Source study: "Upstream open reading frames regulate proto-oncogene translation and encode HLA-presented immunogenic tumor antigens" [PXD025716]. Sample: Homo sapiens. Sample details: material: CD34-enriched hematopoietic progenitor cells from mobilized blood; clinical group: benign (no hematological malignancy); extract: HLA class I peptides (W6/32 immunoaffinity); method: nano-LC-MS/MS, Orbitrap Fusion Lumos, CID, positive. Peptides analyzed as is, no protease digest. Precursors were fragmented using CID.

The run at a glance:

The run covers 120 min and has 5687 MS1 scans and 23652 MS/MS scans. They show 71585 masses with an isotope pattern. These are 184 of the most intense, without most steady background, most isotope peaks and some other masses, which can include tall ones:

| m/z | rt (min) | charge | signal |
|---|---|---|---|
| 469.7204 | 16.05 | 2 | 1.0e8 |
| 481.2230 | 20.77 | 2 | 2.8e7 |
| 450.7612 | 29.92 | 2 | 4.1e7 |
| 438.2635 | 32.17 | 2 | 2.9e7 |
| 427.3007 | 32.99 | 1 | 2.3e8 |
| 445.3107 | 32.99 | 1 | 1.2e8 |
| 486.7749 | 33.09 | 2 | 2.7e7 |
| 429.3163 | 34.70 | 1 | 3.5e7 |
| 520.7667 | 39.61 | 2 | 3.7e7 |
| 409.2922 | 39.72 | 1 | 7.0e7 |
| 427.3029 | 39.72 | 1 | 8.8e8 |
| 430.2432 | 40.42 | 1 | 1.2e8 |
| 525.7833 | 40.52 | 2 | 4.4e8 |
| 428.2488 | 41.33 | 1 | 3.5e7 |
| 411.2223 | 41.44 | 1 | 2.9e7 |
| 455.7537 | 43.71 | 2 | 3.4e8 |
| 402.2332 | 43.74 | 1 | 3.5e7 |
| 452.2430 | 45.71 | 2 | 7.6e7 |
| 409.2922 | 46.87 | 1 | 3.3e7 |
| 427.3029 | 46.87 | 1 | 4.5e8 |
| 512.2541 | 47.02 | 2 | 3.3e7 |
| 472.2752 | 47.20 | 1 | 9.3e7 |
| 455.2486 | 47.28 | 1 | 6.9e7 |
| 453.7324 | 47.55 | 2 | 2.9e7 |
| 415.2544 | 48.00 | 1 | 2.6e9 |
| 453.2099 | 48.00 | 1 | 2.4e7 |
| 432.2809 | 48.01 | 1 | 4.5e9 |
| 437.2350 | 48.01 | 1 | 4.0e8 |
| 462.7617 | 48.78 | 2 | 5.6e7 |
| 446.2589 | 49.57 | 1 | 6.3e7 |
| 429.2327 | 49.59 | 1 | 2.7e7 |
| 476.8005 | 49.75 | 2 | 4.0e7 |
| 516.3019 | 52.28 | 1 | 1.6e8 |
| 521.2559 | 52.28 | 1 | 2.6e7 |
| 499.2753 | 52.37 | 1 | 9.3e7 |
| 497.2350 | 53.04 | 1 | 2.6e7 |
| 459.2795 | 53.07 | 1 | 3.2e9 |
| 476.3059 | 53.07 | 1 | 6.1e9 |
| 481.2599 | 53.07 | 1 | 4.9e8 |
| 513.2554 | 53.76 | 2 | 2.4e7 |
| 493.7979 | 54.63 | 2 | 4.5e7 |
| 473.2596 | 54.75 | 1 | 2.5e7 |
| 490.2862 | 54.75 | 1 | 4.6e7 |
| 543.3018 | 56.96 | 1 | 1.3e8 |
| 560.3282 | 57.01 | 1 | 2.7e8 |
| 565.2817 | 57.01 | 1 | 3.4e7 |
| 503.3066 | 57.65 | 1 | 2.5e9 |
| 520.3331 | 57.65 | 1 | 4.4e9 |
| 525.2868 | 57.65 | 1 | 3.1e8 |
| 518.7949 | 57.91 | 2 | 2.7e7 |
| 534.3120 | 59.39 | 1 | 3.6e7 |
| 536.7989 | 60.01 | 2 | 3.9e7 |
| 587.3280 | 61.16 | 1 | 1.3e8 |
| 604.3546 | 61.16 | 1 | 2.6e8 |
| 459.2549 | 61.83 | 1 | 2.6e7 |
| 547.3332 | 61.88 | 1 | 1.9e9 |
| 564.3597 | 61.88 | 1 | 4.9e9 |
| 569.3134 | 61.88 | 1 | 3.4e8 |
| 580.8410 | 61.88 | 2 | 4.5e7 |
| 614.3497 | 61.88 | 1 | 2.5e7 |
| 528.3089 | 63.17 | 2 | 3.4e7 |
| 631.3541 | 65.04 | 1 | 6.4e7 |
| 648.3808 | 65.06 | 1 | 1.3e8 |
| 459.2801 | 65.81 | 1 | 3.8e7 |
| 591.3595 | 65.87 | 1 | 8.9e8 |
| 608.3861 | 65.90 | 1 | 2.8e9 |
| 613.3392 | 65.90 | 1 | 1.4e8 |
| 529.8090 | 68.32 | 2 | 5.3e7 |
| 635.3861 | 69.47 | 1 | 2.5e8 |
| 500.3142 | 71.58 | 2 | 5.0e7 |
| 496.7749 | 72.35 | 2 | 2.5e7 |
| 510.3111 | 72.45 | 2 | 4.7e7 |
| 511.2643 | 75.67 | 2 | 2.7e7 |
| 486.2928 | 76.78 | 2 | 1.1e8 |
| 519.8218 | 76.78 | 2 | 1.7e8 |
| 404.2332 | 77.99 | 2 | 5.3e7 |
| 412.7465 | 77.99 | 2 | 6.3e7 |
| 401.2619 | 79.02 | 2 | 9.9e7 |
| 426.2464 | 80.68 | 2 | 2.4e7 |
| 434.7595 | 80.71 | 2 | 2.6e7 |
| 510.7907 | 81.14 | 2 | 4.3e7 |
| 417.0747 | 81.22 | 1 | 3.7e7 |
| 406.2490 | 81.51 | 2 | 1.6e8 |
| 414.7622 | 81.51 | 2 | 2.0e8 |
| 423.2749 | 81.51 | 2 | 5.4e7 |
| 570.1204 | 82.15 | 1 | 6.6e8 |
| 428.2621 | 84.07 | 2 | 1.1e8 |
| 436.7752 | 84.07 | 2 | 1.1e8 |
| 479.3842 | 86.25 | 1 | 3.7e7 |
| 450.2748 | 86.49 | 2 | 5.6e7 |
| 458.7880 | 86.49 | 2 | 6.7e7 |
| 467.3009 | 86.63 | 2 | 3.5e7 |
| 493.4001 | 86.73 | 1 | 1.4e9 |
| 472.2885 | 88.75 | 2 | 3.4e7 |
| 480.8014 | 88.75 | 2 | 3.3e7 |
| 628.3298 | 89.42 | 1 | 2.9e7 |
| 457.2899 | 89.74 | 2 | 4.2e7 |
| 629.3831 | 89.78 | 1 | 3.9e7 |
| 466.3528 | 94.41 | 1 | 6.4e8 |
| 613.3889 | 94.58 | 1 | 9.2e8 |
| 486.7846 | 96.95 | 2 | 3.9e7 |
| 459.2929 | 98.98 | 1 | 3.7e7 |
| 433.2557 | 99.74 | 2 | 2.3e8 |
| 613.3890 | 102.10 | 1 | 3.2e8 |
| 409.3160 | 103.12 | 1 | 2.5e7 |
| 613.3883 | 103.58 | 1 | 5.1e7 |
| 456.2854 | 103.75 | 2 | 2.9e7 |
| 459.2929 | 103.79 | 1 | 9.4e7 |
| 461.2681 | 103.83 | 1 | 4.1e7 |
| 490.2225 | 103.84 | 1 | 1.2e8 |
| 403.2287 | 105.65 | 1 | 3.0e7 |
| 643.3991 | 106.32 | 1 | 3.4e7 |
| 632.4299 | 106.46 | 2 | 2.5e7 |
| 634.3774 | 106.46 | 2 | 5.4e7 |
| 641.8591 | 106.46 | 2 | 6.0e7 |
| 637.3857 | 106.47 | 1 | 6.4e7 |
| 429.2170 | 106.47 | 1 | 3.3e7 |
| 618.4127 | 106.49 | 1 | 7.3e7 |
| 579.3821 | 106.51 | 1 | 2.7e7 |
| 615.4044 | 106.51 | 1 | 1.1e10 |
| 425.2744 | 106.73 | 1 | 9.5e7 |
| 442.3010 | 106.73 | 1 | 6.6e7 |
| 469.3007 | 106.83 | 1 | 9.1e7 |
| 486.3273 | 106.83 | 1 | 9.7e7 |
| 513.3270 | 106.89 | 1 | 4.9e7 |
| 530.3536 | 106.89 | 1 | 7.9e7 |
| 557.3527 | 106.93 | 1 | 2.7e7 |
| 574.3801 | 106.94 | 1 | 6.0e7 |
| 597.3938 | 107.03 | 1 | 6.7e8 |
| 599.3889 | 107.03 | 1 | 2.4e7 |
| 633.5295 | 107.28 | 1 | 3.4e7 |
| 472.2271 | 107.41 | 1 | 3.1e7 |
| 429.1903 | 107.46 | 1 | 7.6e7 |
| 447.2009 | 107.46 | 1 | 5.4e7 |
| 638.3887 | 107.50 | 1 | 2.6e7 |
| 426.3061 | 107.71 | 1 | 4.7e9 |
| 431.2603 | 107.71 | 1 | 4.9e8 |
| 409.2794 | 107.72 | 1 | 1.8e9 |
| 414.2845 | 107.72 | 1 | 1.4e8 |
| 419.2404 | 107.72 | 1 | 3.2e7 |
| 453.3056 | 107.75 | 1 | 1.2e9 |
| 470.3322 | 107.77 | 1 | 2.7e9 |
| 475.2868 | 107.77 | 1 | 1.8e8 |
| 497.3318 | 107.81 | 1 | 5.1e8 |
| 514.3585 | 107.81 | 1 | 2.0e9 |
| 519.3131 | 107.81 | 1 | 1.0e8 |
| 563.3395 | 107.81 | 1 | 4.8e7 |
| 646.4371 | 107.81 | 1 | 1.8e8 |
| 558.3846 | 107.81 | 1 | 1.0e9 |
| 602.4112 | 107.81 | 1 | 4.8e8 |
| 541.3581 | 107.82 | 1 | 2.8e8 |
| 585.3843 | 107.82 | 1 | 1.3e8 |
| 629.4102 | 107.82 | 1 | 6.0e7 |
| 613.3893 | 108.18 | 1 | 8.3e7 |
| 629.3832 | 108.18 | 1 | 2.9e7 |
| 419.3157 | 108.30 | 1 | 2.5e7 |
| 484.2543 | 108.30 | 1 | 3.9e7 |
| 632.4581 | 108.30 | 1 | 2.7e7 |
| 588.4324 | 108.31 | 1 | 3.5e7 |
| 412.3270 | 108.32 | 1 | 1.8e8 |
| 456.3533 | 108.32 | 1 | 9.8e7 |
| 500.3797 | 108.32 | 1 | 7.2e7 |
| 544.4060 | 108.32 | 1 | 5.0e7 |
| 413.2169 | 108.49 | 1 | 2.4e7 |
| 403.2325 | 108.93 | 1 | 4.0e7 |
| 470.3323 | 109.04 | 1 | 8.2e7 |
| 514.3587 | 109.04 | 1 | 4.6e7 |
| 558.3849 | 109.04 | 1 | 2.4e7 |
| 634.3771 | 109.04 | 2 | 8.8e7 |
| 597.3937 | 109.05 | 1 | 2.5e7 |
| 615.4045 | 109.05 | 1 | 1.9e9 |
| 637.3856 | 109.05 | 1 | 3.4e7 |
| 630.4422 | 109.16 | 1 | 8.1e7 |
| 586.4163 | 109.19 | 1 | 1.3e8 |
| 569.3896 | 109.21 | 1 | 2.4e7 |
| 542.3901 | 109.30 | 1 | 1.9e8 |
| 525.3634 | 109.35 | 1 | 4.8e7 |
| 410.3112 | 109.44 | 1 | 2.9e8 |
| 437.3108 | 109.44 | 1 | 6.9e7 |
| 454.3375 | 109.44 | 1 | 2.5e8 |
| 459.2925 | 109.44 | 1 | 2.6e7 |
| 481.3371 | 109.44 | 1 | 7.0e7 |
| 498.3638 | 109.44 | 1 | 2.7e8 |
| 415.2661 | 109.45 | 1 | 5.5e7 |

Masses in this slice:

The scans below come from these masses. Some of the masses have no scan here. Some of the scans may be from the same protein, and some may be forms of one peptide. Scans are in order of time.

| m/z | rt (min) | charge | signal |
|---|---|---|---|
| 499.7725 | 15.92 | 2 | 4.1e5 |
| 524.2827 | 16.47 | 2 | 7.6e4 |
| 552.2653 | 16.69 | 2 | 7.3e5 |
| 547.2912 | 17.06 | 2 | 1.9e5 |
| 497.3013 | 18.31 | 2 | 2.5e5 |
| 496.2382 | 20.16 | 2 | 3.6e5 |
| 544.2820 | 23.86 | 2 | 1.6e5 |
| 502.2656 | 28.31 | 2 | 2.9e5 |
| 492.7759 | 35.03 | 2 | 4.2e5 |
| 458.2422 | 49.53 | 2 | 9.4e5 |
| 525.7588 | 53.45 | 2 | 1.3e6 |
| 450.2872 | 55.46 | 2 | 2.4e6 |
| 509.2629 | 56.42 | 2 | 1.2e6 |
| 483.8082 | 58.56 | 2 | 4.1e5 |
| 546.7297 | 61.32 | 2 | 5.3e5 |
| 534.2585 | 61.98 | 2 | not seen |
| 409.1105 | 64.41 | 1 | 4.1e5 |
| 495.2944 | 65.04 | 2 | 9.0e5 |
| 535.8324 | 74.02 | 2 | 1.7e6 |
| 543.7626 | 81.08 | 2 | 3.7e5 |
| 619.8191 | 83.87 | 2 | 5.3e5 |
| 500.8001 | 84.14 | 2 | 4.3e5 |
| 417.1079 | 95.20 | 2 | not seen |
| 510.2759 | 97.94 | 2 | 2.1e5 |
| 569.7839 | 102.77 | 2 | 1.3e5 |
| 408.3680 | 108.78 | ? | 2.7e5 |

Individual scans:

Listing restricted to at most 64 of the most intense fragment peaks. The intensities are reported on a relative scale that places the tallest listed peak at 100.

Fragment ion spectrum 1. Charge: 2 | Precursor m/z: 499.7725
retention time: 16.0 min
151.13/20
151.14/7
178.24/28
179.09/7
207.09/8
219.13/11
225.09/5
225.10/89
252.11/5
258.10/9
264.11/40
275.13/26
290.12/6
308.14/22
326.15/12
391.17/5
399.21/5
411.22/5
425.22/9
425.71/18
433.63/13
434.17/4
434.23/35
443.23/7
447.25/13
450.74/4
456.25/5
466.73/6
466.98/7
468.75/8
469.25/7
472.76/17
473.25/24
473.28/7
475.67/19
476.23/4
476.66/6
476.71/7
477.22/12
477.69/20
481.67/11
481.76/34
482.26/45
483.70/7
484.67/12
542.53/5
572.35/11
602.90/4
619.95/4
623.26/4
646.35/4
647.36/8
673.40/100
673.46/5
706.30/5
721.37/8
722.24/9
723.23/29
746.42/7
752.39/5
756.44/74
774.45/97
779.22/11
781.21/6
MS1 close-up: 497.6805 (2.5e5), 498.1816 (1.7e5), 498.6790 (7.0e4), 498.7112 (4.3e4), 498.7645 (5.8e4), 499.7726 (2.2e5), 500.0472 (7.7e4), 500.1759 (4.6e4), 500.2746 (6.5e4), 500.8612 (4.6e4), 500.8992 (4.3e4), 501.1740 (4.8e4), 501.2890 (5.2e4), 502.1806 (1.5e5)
Marked peaks: 207.09 -> b2-H2O+, 225.10 -> b2+, 308.14 -> b3-H2O+, 326.15 -> b3+, 425.22 -> b8-H2O++, 425.71 -> b8-NH3++, 434.23 -> b8++, 447.25 -> y8-H2O++, 456.25 -> y8++, 473.28 -> y4+, 572.35 -> y5+, 673.40 -> y6+, 756.44 -> y7-H2O+, 774.45 -> y7+
Possible peptides:
1. SHTTVRNAL [99%]

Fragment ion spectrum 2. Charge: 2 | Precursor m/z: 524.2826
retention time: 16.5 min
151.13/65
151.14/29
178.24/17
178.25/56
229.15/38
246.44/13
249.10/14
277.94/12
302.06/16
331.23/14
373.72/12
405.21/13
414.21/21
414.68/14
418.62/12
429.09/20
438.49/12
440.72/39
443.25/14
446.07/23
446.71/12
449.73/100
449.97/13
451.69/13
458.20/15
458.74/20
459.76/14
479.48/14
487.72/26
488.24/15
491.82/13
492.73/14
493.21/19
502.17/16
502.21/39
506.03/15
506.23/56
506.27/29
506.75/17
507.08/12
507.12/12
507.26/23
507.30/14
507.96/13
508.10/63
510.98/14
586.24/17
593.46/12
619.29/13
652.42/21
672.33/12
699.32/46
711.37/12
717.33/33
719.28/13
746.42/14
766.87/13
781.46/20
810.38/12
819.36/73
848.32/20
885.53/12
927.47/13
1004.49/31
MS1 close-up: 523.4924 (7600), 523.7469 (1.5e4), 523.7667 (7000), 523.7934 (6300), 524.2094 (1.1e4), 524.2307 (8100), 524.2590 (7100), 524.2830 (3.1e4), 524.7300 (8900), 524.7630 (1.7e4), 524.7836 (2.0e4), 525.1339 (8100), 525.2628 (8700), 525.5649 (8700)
Marked peaks: 249.10 -> b2-H2O+, 331.23 -> y3+, 414.21 -> b7-H2O++, 449.73 -> b8-H2O++, 458.74 -> b8++, 459.76 -> y8++, 586.24 -> b5-H2O+, 652.42 -> y6+, 699.32 -> b6-H2O+, 717.33 -> b6+, 781.46 -> y7+
Possible peptides:
1. EHEHALKAL [98%]

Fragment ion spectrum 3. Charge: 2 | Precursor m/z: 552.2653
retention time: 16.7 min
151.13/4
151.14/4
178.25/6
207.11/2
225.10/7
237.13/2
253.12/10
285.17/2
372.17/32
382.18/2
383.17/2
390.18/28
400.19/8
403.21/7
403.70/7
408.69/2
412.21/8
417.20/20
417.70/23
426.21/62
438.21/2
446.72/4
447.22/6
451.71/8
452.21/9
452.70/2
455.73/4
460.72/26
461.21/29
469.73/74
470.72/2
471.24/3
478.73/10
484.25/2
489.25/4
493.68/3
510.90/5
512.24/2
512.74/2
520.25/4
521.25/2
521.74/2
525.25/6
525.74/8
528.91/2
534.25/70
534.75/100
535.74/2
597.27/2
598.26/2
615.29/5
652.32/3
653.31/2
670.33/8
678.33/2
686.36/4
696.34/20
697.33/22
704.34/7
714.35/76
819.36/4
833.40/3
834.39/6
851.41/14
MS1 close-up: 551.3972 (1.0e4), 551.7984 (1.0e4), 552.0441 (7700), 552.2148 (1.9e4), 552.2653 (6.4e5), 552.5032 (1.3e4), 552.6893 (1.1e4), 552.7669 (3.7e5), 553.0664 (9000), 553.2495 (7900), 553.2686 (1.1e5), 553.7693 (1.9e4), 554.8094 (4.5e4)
Marked peaks: 225.10 -> int. HS, 237.13 -> int. VH, 253.12 -> y2+, 285.17 -> b2+, 372.17 -> y3-H2O+, 382.18 -> b3-H2O+, 383.17 -> b3-NH3+, 390.18 -> y3+, 400.19 -> b3+, 417.20 -> b7-H2O++, 417.70 -> b7-NH3++, 426.21 -> b7++, 460.72 -> b8-H2O++, 461.21 -> b8-NH3++, 469.73 -> b8++, 471.24 -> y4-H2O+, 489.25 -> y4+, 597.27 -> b5-H2O+, 598.26 -> b5-NH3+, 615.29 -> b5+, 686.36 -> a6+, 696.34 -> b6-H2O+, 697.33 -> b6-NH3+, 704.34 -> y6+, 714.35 -> b6+, 819.36 -> y7+, 833.40 -> b7-H2O+, 834.39 -> b7-NH3+, 851.41 -> b7+
Possible peptides:
1. QRDNTVHSF [99%]

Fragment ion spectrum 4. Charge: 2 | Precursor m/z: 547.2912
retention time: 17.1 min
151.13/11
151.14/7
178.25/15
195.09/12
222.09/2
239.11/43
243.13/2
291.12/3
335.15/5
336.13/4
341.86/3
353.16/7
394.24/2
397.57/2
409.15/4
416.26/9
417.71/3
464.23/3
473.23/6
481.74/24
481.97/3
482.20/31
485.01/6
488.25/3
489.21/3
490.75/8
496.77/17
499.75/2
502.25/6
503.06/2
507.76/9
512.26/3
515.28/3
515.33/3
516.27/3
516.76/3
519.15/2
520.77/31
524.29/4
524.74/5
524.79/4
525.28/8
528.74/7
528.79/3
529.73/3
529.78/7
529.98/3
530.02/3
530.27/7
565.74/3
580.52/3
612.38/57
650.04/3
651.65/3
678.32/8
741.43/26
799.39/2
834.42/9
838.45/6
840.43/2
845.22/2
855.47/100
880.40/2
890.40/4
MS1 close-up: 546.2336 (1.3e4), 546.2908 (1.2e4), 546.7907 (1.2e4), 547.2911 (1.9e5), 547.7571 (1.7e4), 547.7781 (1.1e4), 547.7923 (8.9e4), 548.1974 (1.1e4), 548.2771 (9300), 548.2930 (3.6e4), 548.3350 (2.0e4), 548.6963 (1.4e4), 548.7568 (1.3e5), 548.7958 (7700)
Marked peaks: 239.11 -> b2+, 243.13 -> y2-NH3+, 335.15 -> b3-H2O+, 336.13 -> b3-NH3+, 353.16 -> b3+, 416.26 -> y3+, 417.71 -> b7++, 473.23 -> b8-NH3++, 481.74 -> b8++, 482.20 -> b4+, 488.25 -> y8-NH3++, 496.77 -> y8++, 515.33 -> y4+, 612.38 -> y5+, 678.32 -> b6+, 741.43 -> y6+, 834.42 -> b7+, 838.45 -> y7-NH3+, 855.47 -> y7+
Possible peptides:
1. THNEPVRQL [99%]

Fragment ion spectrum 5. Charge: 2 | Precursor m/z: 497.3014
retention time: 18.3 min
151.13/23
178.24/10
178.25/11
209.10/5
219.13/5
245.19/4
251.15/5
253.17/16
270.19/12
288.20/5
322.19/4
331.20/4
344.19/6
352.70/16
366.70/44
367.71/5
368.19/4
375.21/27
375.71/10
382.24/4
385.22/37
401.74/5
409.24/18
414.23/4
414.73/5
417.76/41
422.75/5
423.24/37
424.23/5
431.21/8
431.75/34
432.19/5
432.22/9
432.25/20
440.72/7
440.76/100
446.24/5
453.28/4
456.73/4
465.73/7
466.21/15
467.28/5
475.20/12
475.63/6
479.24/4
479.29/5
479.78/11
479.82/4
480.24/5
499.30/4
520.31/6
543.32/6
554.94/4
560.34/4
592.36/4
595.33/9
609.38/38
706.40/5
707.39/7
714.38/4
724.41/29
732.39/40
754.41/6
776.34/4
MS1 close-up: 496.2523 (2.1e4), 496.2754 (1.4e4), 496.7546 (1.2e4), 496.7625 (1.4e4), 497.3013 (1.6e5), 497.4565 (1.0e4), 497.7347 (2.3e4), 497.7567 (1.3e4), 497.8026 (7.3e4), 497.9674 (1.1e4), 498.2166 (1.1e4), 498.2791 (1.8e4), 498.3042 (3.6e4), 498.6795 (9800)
Marked peaks: 209.10 -> int. AH, 245.19 -> y2+, 251.15 -> int. HI, 253.17 -> b2-NH3+, 270.19 -> b2+, 322.19 -> int. AHI, 366.70 -> b6-NH3++, 368.19 -> b3-NH3+, 375.21 -> b6++, 382.24 -> y3+, 385.22 -> b3+, 422.75 -> b7-H2O++, 423.24 -> b7-NH3++, 431.75 -> b7++, 432.25 -> y7-NH3++, 440.76 -> y7++, 453.28 -> y4+, 592.36 -> y5-NH3+, 595.33 -> b5-NH3+, 609.38 -> y5+, 706.40 -> y6-H2O+, 724.41 -> y6+, 732.39 -> b6-NH3+
Possible peptides:
1. IRDRAHIL [99%]

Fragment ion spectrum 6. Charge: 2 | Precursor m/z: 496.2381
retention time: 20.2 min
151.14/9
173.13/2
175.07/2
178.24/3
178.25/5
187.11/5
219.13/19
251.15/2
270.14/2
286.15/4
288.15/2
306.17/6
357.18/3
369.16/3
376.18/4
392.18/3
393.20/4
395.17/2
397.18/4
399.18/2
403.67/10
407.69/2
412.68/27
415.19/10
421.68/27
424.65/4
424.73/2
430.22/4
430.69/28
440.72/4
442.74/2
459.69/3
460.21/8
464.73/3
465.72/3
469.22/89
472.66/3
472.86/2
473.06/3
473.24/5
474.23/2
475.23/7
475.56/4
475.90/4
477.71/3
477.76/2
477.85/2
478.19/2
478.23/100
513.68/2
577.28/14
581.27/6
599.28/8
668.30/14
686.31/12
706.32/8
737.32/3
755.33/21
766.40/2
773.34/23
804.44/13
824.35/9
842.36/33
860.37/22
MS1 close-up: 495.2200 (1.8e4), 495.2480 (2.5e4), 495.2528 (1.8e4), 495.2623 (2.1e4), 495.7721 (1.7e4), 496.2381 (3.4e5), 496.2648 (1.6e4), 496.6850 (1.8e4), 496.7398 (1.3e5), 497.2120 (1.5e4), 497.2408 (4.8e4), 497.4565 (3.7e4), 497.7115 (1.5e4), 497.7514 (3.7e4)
Marked peaks: 175.07 -> int. SS, 219.13 -> y2+, 286.15 -> b2+, 288.15 -> y3-H2O+, 306.17 -> y3+, 393.20 -> y4+, 397.18 -> b3-H2O+, 415.19 -> b3+, 421.68 -> b8-H2O++, 430.69 -> b8++, 577.28 -> y6+, 581.27 -> b5-H2O+, 599.28 -> b5+, 668.30 -> b6-H2O+, 686.31 -> b6+, 706.32 -> y7+, 755.33 -> b7-H2O+, 773.34 -> b7+, 842.36 -> b8-H2O+, 860.37 -> b8+
Possible peptides:
1. EREPSSSSL [99%]

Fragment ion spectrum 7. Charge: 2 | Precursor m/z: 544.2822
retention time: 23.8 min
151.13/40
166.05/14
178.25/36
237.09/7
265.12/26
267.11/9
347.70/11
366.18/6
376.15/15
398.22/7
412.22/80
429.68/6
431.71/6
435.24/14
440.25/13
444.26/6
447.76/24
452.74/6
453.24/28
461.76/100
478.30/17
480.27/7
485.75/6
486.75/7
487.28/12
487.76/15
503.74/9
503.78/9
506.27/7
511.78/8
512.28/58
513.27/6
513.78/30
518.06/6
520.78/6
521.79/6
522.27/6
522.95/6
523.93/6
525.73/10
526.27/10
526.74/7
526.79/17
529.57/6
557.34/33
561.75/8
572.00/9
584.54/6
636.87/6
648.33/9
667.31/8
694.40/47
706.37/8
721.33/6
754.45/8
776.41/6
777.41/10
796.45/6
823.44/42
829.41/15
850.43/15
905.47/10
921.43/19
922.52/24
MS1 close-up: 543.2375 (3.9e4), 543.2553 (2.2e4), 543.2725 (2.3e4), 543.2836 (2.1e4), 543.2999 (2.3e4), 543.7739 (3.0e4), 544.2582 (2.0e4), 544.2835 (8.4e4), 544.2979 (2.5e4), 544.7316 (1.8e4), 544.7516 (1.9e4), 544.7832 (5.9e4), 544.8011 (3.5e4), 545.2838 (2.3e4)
Marked peaks: 166.05 -> y1+, 265.12 -> y2+, 347.70 -> b6++, 366.18 -> int. HEV, 376.15 -> y3-H2O+, 412.22 -> b7++, 444.26 -> b4+, 461.76 -> b8++, 512.28 -> precursor-CH4SO++, 557.34 -> b5+, 694.40 -> b6+, 823.44 -> b7+, 922.52 -> b8+
Possible peptides:
1. TRSVLHEVM(+15.99) [99%]

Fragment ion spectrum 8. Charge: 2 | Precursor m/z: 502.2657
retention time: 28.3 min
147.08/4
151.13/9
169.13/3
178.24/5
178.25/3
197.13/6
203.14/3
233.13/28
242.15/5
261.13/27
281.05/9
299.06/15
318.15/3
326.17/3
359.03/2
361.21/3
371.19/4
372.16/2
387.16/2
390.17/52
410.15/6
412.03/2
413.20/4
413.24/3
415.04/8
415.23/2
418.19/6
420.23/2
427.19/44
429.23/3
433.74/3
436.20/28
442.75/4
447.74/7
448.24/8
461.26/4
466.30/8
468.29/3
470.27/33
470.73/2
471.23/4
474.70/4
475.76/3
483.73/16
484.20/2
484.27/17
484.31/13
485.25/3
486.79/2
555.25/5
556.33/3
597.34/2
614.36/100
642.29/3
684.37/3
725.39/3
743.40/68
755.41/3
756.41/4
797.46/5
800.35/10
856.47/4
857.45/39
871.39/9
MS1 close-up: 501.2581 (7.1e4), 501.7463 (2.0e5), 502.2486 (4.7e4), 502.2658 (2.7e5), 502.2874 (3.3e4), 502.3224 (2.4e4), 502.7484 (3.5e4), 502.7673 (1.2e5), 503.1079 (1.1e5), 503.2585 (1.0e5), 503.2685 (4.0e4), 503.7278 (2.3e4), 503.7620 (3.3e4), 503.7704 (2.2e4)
Marked peaks: 147.08 -> y1+, 197.13 -> b2-CH4SO+, 233.13 -> a2+, 242.15 -> y2-H2O+, 261.13 -> b2+, 326.17 -> b3-CH4SO+, 361.21 -> y3+, 372.16 -> b3-H2O+, 390.17 -> b3+, 420.23 -> b7-H2O++, 429.23 -> b7++, 468.29 -> int. PRTL, 470.27 -> precursor-CH4SO++, 597.34 -> y5-NH3+, 614.36 -> y5+, 725.39 -> y6-H2O+, 743.40 -> y6+, 857.45 -> b7+
Possible peptides:
1. M(+15.99)IEPRTLQ [99%]
Probably co-isolated: DRDPASGTAL (2+, m/z 501.75): 203.14 -> y2+, 387.16 -> b3+, 448.24 -> y5+, 555.25 -> b5+, 642.29 -> b6+, 800.35 -> b8+, 871.39 -> b9+

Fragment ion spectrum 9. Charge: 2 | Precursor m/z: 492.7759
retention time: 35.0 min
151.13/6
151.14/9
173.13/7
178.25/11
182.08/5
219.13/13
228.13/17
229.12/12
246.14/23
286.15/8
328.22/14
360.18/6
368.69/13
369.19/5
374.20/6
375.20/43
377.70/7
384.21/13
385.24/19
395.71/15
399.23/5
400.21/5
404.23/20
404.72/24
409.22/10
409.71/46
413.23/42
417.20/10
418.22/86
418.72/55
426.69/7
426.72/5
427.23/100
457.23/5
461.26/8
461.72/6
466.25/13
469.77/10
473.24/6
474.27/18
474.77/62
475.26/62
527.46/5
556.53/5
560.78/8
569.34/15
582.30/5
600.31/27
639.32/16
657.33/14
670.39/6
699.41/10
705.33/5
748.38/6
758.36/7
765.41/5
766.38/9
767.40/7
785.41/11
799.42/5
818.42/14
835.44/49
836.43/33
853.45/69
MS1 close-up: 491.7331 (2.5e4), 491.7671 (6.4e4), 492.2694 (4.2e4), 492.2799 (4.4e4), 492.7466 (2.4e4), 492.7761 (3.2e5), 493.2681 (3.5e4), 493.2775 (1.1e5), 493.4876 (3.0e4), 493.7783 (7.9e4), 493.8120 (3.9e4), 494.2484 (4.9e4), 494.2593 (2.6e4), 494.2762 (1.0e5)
Marked peaks: 286.15 -> b2+, 328.22 -> y3+, 368.69 -> b7-H2O++, 369.19 -> b7-NH3++, 377.70 -> b7++, 385.24 -> y4+, 399.23 -> b3+, 418.22 -> b8-H2O++, 418.72 -> b8-NH3++, 427.23 -> b8++, 582.30 -> b5-H2O+, 600.31 -> b5+, 639.32 -> b6-H2O+, 657.33 -> b6+, 699.41 -> y7+, 835.44 -> b8-H2O+, 836.43 -> b8-NH3+, 853.45 -> b8+
Possible peptides:
1. ERISNGPVL [99%]

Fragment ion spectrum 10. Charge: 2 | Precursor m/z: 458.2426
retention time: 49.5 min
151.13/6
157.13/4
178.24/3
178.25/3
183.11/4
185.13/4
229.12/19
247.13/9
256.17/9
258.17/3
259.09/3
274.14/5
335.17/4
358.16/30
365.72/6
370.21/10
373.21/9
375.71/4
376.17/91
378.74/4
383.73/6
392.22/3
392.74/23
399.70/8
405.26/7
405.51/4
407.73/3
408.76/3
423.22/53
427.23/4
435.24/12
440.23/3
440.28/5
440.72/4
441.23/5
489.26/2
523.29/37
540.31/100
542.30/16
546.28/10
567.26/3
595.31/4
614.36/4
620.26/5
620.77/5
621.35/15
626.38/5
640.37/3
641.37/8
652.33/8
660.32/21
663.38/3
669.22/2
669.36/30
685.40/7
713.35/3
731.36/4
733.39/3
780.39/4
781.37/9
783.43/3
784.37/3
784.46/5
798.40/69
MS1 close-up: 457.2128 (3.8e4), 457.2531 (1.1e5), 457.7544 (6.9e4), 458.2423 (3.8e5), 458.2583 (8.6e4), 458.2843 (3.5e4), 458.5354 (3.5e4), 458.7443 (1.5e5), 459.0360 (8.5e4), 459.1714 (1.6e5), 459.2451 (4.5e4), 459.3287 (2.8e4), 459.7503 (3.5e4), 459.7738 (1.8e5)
Marked peaks: 157.13 -> a2+, 185.13 -> b2+, 229.12 -> y2-H2O+, 247.13 -> y2+, 256.17 -> b3+, 259.09 -> int. EE, 358.16 -> y3-H2O+, 370.21 -> b4+, 376.17 -> y3+, 427.23 -> b5+, 489.26 -> y4+, 523.29 -> b6-NH3+, 540.31 -> b6+, 546.28 -> y5+, 652.33 -> b7-NH3+, 660.32 -> y6+, 669.36 -> b7+, 713.35 -> y7-H2O+, 731.36 -> y7+, 780.39 -> b8-H2O+, 781.37 -> b8-NH3+, 798.40 -> b8+
Possible peptides:
1. ALANGIEEV [99%]

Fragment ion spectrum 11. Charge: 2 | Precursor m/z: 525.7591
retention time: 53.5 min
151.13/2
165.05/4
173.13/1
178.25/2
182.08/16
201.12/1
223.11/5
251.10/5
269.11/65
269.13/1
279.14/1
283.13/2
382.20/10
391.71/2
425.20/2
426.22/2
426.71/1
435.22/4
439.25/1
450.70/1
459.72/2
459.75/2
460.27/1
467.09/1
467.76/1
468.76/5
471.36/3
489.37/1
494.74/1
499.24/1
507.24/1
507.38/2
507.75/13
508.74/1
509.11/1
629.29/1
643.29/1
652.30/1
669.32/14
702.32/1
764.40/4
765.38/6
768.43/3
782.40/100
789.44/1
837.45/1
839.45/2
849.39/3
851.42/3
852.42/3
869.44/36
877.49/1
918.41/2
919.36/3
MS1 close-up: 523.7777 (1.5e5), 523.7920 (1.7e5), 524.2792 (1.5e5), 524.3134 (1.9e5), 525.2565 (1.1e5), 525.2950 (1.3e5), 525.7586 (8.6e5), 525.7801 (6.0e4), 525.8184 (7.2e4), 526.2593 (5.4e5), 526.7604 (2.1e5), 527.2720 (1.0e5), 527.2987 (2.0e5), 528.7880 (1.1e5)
Marked peaks: 173.13 -> int. IS-CO, 182.08 -> y1+, 201.12 -> int. IS, 251.10 -> y2-H2O+, 269.11 -> y2+, 382.20 -> y3+, 652.30 -> b6-NH3+, 669.32 -> b6+, 764.40 -> b7-H2O+, 765.38 -> b7-NH3+, 782.40 -> b7+, 851.42 -> b8-H2O+, 852.42 -> b8-NH3+, 869.44 -> b8+
Possible peptides:
1. QPSENLISY [90%]

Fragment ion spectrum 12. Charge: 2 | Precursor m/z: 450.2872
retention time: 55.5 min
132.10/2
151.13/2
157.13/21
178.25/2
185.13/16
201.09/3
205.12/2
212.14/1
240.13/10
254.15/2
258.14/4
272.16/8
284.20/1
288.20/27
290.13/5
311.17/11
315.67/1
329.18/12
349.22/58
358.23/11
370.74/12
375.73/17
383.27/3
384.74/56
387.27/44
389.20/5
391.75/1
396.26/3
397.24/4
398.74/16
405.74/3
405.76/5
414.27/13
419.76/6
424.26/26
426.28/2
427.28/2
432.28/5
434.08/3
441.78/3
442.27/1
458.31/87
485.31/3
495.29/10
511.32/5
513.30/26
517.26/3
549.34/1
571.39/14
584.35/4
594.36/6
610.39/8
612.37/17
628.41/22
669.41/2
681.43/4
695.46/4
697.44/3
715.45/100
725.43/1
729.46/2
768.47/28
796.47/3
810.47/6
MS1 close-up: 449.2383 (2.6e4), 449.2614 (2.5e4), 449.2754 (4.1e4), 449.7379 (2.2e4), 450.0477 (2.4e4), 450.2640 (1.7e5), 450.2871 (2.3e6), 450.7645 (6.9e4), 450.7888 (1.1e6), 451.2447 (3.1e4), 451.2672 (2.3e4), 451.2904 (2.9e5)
Marked peaks: 132.10 -> y1+, 157.13 -> a2+, 185.13 -> b2+, 240.13 -> int. LSG-H2O, 254.15 -> b3-H2O+, 258.14 -> int. LSG, 272.16 -> b3+, 288.20 -> y2+, 311.17 -> b4-H2O+, 329.18 -> b4+, 349.22 -> y7-H2O++, 358.23 -> y7++, 375.73 -> b8-H2O++, 384.74 -> b8++, 387.27 -> y3+, 405.76 -> y8-H2O++, 414.27 -> a5+, 424.26 -> b5-H2O+, 442.27 -> b5+, 458.31 -> y4+, 485.31 -> a6+, 495.29 -> b6-H2O+, 513.30 -> b6+, 571.39 -> y5+, 594.36 -> b7-H2O+, 612.37 -> b7+, 628.41 -> y6+, 697.44 -> y7-H2O+, 715.45 -> y7+, 768.47 -> b8+
Possible peptides:
1. ALSGLAVRL [99%]
Probably co-isolated: ALVVQVAEA (2+, m/z 450.26): 284.20 -> b3+, 290.13 -> y3+, 383.27 -> b4+, 389.20 -> y4+, 511.32 -> b5+, 517.26 -> y5+, 610.39 -> b6+, 681.43 -> b7+, 810.47 -> b8+

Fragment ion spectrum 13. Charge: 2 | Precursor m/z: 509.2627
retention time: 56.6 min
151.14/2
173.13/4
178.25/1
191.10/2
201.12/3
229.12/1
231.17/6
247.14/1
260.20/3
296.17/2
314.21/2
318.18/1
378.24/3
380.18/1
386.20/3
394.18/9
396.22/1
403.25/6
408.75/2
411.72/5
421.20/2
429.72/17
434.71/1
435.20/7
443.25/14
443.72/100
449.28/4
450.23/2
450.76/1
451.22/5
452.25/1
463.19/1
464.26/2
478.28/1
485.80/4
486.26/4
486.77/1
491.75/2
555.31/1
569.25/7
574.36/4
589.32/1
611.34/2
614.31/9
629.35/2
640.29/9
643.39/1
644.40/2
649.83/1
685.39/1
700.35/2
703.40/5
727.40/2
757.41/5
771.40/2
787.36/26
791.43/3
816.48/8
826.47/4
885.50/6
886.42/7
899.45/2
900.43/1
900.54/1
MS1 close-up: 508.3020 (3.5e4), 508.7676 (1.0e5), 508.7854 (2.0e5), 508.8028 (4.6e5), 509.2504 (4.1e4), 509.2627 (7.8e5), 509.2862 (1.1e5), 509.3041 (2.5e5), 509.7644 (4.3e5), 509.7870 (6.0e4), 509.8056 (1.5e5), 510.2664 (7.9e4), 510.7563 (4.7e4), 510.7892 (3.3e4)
Marked peaks: 231.17 -> y2+, 247.14 -> int. FV, 318.18 -> int. VAF, 378.24 -> y3+, 394.18 -> b7++, 434.71 -> b8-H2O++, 435.20 -> b8-NH3++, 443.72 -> b8++, 449.28 -> y4+, 569.25 -> b5+, 640.29 -> b6+, 787.36 -> b7+, 886.42 -> b8+
Possible peptides:
1. NHM(+15.99)AVAFVL [99%]
Probably co-isolated: SLVQGELVTA (2+, m/z 508.78): 191.10 -> y2+, 201.12 -> b2+, 403.25 -> y4+, 589.32 -> y6+, 614.31 -> b6+, 727.40 -> b7+, 826.47 -> b8+

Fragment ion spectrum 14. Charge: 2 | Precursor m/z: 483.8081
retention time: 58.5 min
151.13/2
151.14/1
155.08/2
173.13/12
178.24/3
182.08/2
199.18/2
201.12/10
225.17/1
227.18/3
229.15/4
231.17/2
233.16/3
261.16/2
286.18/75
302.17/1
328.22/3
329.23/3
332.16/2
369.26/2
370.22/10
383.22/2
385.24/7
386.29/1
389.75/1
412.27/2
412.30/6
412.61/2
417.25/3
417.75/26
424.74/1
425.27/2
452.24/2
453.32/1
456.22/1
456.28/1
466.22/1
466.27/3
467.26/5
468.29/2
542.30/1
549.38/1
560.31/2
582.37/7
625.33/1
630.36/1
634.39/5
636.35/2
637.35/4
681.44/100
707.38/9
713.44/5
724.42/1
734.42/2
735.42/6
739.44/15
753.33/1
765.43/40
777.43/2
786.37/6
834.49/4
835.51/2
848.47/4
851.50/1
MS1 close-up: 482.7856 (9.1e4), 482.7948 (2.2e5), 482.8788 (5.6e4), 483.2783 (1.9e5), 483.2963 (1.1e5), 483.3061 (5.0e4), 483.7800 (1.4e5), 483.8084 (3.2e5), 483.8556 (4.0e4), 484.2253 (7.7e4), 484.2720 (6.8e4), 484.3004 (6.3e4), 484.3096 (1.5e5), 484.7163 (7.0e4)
Marked peaks: 155.08 -> int. PG, 199.18 -> int. LL-CO, 227.18 -> int. LL, 286.18 -> y3+, 385.24 -> y4+, 389.75 -> b7++, 582.37 -> b5+, 681.44 -> b6+, 835.51 -> b8+
Possible peptides:
1. RLLAQVPGL [99%]

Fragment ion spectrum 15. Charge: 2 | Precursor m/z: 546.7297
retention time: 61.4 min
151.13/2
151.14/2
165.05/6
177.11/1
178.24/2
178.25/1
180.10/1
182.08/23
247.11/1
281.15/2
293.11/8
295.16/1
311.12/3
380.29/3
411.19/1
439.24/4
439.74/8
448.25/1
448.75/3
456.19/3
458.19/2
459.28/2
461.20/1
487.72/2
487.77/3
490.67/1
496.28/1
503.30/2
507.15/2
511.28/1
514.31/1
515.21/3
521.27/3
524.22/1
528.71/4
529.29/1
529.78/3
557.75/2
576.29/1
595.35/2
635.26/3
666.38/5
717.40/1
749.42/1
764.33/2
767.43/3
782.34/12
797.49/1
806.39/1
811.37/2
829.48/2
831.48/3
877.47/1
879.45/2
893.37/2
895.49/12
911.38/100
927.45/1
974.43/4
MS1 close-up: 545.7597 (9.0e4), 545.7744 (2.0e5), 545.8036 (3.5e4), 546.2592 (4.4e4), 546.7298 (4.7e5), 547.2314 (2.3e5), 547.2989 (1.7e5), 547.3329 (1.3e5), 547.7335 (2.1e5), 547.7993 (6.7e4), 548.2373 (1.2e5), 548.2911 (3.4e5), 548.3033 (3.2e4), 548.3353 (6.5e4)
Marked peaks: 182.08 -> y1+, 293.11 -> y2-H2O+, 311.12 -> y2+, 458.19 -> y3+, 461.20 -> b4+, 635.26 -> b6+, 764.33 -> b7-H2O+, 782.34 -> b7+, 893.37 -> b8-H2O+, 911.38 -> b8+
Possible peptides:
1. FPSESSFEY [99%]

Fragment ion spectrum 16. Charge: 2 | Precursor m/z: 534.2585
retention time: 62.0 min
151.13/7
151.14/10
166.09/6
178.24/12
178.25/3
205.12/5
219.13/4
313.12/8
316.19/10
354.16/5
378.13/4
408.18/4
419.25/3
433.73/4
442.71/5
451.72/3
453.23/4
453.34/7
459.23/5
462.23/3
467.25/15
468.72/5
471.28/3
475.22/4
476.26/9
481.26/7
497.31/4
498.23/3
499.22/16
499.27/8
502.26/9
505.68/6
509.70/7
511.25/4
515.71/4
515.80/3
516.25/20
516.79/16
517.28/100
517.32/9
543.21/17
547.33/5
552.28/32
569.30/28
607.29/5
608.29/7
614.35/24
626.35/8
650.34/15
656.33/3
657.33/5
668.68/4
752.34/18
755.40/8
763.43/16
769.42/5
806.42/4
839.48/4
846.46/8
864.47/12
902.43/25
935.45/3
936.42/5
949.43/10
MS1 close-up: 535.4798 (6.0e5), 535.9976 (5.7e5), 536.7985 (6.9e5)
Marked peaks: 166.09 -> y1+, 313.12 -> y2+, 502.26 -> precursor-CH4SO++, 543.21 -> y4+, 626.35 -> b6+, 752.34 -> y6-H2O+, 755.40 -> b7+, 902.43 -> b8+, 936.42 -> y8-H2O+
Possible peptides:
1. LPSQVTEM(+15.99)F [55%]
2. VSQPLTEM(+15.99)F [45%]
The fragments do not clearly separate these candidates.

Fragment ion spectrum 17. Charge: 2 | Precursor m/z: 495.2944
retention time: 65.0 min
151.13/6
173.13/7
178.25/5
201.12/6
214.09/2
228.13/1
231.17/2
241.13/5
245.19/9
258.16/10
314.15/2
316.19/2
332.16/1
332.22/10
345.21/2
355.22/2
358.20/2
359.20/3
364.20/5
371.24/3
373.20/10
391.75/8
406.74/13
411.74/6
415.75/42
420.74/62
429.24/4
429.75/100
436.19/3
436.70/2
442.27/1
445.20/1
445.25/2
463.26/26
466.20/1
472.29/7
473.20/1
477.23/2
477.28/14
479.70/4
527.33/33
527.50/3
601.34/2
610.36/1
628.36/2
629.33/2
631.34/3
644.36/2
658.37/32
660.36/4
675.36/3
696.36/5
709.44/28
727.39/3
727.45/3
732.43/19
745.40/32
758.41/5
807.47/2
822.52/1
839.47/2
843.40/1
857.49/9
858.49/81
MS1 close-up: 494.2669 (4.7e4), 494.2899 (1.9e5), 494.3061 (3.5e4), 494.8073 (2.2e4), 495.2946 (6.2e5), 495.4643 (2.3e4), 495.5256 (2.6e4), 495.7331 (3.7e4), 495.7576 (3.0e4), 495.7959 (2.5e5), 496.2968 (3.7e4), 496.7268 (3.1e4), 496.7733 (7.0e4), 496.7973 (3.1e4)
Marked peaks: 173.13 -> int. SL-CO, 201.12 -> int. SL, 241.13 -> b2-NH3+, 245.19 -> y2+, 258.16 -> b2+, 314.15 -> int. MSL-H2O, 332.16 -> int. MSL, 332.22 -> y3+, 364.20 -> b7-H2O++, 371.24 -> b3+, 373.20 -> b7++, 420.74 -> b8-H2O++, 429.75 -> b8++, 445.25 -> y4-H2O+, 463.26 -> y4+, 527.33 -> b5+, 601.34 -> y6-H2O+, 658.37 -> b6+, 727.39 -> b7-H2O+, 732.43 -> y7+, 745.40 -> b7+, 858.49 -> b8+
Possible peptides:
1. TRIGVMSLI [99%]

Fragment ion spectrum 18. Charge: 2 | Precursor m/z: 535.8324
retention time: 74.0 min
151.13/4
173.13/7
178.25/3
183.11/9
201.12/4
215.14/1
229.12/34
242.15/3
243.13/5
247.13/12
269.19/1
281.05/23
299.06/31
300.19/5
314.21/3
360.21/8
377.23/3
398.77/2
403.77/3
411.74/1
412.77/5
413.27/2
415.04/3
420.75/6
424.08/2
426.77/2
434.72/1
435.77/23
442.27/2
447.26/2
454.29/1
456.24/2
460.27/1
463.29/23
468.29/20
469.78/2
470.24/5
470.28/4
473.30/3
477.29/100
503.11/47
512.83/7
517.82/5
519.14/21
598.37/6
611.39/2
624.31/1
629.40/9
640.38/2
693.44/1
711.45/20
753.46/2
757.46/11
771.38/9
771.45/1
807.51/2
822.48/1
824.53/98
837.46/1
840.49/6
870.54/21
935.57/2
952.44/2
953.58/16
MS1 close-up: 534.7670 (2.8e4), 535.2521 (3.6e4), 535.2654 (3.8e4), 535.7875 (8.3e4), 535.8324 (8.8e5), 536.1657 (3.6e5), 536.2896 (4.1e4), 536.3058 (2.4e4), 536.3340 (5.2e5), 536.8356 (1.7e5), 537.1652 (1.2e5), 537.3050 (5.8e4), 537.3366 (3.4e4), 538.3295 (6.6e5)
Marked peaks: 173.13 -> a2+, 183.11 -> b2-H2O+, 201.12 -> b2+, 215.14 -> int. LE-CO, 229.12 -> y2-H2O+, 242.15 -> int. IQ, 243.13 -> int. LE, 247.13 -> y2+, 314.21 -> b3+, 360.21 -> y3+, 403.77 -> b7-H2O++, 412.77 -> b7++, 426.77 -> y7-H2O++, 435.77 -> y7++, 442.27 -> b4+, 468.29 -> b8-H2O++, 473.30 -> y4+, 477.29 -> b8++, 598.37 -> b5+, 611.39 -> y5-H2O+, 629.40 -> y5+, 693.44 -> b6-H2O+, 711.45 -> b6+, 757.46 -> y6+, 807.51 -> b7-NH3+, 824.53 -> b7+, 870.54 -> y7+, 935.57 -> b8-H2O+, 953.58 -> b8+
Possible peptides:
1. SIIQRLLEV [99%]

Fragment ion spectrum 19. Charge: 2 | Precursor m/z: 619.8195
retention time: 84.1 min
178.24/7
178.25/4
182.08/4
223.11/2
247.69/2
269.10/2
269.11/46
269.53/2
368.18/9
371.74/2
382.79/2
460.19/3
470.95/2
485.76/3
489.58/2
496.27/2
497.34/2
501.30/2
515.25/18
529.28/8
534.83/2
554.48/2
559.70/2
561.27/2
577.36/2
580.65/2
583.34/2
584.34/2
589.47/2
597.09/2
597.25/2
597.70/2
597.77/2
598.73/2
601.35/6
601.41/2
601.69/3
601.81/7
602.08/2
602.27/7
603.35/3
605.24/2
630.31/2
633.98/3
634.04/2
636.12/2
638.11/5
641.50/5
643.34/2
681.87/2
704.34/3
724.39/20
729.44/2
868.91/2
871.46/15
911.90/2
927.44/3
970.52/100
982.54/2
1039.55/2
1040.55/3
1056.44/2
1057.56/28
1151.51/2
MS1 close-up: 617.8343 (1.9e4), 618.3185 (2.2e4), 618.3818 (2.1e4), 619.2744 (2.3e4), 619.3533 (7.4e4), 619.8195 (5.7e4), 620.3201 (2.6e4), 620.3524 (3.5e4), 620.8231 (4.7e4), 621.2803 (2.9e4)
Marked peaks: 182.08 -> y1+, 269.11 -> y2+, 368.18 -> y3+, 496.27 -> b5+, 515.25 -> y4+, 724.39 -> b7+, 871.46 -> b8+, 927.44 -> y8+, 970.52 -> b9+, 1039.55 -> b10-H2O+, 1040.55 -> b10-H2O+ isotope, 1057.56 -> b10+
Possible peptides:
1. LPTPSDIFVSY [99%]

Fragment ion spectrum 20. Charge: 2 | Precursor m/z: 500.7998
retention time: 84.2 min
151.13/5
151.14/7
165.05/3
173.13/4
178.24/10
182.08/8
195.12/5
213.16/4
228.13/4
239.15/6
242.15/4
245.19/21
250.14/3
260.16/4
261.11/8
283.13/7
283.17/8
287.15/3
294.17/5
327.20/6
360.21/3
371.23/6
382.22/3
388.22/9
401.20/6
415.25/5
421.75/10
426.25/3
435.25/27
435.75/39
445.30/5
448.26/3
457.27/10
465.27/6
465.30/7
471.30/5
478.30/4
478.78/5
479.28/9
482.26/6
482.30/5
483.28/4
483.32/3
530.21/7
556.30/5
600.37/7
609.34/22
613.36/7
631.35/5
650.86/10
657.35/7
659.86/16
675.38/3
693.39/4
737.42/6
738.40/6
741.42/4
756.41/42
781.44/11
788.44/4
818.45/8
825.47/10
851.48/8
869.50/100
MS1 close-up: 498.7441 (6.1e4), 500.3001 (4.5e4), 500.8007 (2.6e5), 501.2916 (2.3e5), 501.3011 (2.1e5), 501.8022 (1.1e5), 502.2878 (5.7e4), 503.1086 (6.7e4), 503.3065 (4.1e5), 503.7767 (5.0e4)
Marked peaks: 213.16 -> b2+, 245.19 -> y2+, 445.30 -> y4+, 556.30 -> b5+, 657.35 -> b6+, 738.40 -> b7-H2O+, 756.41 -> b7+, 788.44 -> y7+, 851.48 -> b8-H2O+, 869.50 -> b8+
Possible peptides:
1. VLIDDTVLL [99%]

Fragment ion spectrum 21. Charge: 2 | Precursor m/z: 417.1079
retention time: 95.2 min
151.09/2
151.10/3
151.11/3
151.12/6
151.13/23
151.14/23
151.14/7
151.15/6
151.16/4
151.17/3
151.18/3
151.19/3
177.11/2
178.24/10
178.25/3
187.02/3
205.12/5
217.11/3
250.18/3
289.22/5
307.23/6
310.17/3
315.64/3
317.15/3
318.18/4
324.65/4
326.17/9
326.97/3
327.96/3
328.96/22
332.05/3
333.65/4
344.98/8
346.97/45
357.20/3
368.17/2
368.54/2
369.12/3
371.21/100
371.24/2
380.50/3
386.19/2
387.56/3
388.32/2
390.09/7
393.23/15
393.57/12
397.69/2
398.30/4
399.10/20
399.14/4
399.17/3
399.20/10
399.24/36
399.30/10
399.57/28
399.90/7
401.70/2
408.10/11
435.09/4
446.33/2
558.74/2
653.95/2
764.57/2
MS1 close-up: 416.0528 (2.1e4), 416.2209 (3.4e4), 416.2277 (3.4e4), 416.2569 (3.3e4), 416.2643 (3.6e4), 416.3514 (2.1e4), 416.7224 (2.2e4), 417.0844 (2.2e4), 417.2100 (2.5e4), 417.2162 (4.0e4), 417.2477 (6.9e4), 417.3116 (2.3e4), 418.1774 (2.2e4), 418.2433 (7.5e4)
Marked peaks: no assignments
Possible peptides: unknown

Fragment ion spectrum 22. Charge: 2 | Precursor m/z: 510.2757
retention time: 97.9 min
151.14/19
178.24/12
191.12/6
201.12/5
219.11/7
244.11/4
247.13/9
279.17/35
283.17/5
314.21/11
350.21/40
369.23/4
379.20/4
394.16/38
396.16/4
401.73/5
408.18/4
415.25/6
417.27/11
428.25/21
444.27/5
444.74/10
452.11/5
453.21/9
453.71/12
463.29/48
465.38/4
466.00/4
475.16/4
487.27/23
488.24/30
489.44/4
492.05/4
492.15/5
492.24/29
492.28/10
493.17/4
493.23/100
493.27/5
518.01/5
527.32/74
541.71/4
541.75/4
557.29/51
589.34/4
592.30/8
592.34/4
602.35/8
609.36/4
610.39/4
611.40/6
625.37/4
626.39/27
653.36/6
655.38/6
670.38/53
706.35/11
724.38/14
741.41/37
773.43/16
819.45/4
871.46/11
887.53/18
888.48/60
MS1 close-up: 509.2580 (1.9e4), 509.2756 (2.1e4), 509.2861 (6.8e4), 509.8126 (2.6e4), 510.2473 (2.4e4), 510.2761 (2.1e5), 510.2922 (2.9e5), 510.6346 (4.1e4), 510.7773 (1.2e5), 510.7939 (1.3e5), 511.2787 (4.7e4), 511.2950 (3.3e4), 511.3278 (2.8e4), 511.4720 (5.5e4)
Marked peaks: 201.12 -> b2+, 247.13 -> y2+, 314.21 -> b3+, 394.16 -> y3+, 428.25 -> b4+, 493.23 -> y4+, 527.32 -> b5+, 592.30 -> y5+, 609.36 -> b6-NH3+, 626.39 -> b6+, 706.35 -> y6+, 773.43 -> b7+
Possible peptides:
1. SLLNVVM(+15.99)DL [99%]

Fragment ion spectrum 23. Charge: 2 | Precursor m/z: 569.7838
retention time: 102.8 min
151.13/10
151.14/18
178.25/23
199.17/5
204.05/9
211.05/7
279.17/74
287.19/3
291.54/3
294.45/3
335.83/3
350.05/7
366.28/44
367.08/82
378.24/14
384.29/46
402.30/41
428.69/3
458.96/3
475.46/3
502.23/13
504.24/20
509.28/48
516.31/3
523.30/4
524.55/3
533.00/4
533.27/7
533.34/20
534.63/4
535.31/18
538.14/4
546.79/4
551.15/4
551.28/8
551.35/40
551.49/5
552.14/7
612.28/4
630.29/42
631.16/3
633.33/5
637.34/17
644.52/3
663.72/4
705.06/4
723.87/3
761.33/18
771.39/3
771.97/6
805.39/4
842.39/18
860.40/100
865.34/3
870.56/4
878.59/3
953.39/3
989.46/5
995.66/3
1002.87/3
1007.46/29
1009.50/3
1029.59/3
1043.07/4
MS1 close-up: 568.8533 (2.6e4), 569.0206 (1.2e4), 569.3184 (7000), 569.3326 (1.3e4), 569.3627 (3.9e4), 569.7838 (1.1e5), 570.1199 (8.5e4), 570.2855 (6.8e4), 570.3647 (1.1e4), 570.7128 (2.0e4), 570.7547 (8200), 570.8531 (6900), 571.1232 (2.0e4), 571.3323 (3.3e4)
Marked peaks: 279.17 -> y2+, 378.24 -> y3+, 502.23 -> b4+, 509.28 -> y4+, 612.28 -> b5-H2O+, 630.29 -> b5+, 637.34 -> y5+, 761.33 -> b6+, 842.39 -> b7-H2O+, 860.40 -> b7+, 989.46 -> b8-H2O+, 1007.46 -> b8+
Possible peptides:
1. SLDWQMVFL [99%]

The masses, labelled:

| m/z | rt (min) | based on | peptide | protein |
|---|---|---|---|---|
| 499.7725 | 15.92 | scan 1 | SHTTVRNAL | SATB1 |
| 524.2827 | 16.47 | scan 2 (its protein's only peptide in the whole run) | EHEHALKAL | RBM28 (rests on one peptide) |
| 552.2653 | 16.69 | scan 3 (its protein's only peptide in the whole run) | QRDNTVHSF | DDX52 (rests on one peptide) |
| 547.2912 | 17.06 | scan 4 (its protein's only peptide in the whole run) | THNEPVRQL | PRUNE1 (rests on one peptide) |
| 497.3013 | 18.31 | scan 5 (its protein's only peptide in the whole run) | IRDRAHIL | MLF2 (rests on one peptide) |
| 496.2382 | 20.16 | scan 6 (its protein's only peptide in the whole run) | EREPSSSSL | RALGAPA1 (rests on one peptide) |
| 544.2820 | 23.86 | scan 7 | TRSVLHEVM(+15.99) | MCM4 |
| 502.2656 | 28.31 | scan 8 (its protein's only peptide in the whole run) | M(+15.99)IEPRTLQ | RPS16 (rests on one peptide) |
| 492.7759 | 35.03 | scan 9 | ERISNGPVL | ARID2 |
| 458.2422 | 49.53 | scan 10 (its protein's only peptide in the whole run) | ALANGIEEV | APOL3 (rests on one peptide) |
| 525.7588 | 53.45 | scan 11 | QPSENLISY | RB1 |
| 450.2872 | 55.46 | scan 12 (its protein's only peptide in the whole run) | ALSGLAVRL | SMIM10 (or a close relative) (rests on one peptide) |
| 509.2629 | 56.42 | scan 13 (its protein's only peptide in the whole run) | NHM(+15.99)AVAFVL | COX6C (rests on one peptide) |
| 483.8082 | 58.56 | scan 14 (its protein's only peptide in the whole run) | RLLAQVPGL | CSTPP1 (rests on one peptide) |
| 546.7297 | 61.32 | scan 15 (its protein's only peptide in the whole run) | FPSESSFEY | TASL (rests on one peptide) |
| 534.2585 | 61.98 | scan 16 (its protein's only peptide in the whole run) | LPSQVTEM(+15.99)F (uncertain) | WIPI2, if the peptide is right (rests on one peptide) |
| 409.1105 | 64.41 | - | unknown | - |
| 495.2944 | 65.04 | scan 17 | TRIGVMSLI | CHD4 |
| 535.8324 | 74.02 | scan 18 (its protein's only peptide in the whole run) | SIIQRLLEV | PPP1CC (rests on one peptide) |
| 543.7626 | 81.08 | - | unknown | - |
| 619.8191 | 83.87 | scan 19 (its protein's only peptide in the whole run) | LPTPSDIFVSY | CASP9 (rests on one peptide) |
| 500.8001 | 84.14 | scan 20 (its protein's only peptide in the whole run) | VLIDDTVLL | KLHDC3 (rests on one peptide) |
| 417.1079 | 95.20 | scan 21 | unknown | - |
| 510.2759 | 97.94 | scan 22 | SLLNVVM(+15.99)DL | CHD4 |
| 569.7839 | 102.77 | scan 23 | SLDWQMVFL | GRK2 |
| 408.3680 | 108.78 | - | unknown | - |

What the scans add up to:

- Scans 17 and 22: 2 peptides of Chromodomain-helicase-DNA-binding protein 4 (CHD4, Q14839). These scans cover residues 1007-1015 and 1494-1502 of its 1912 residues.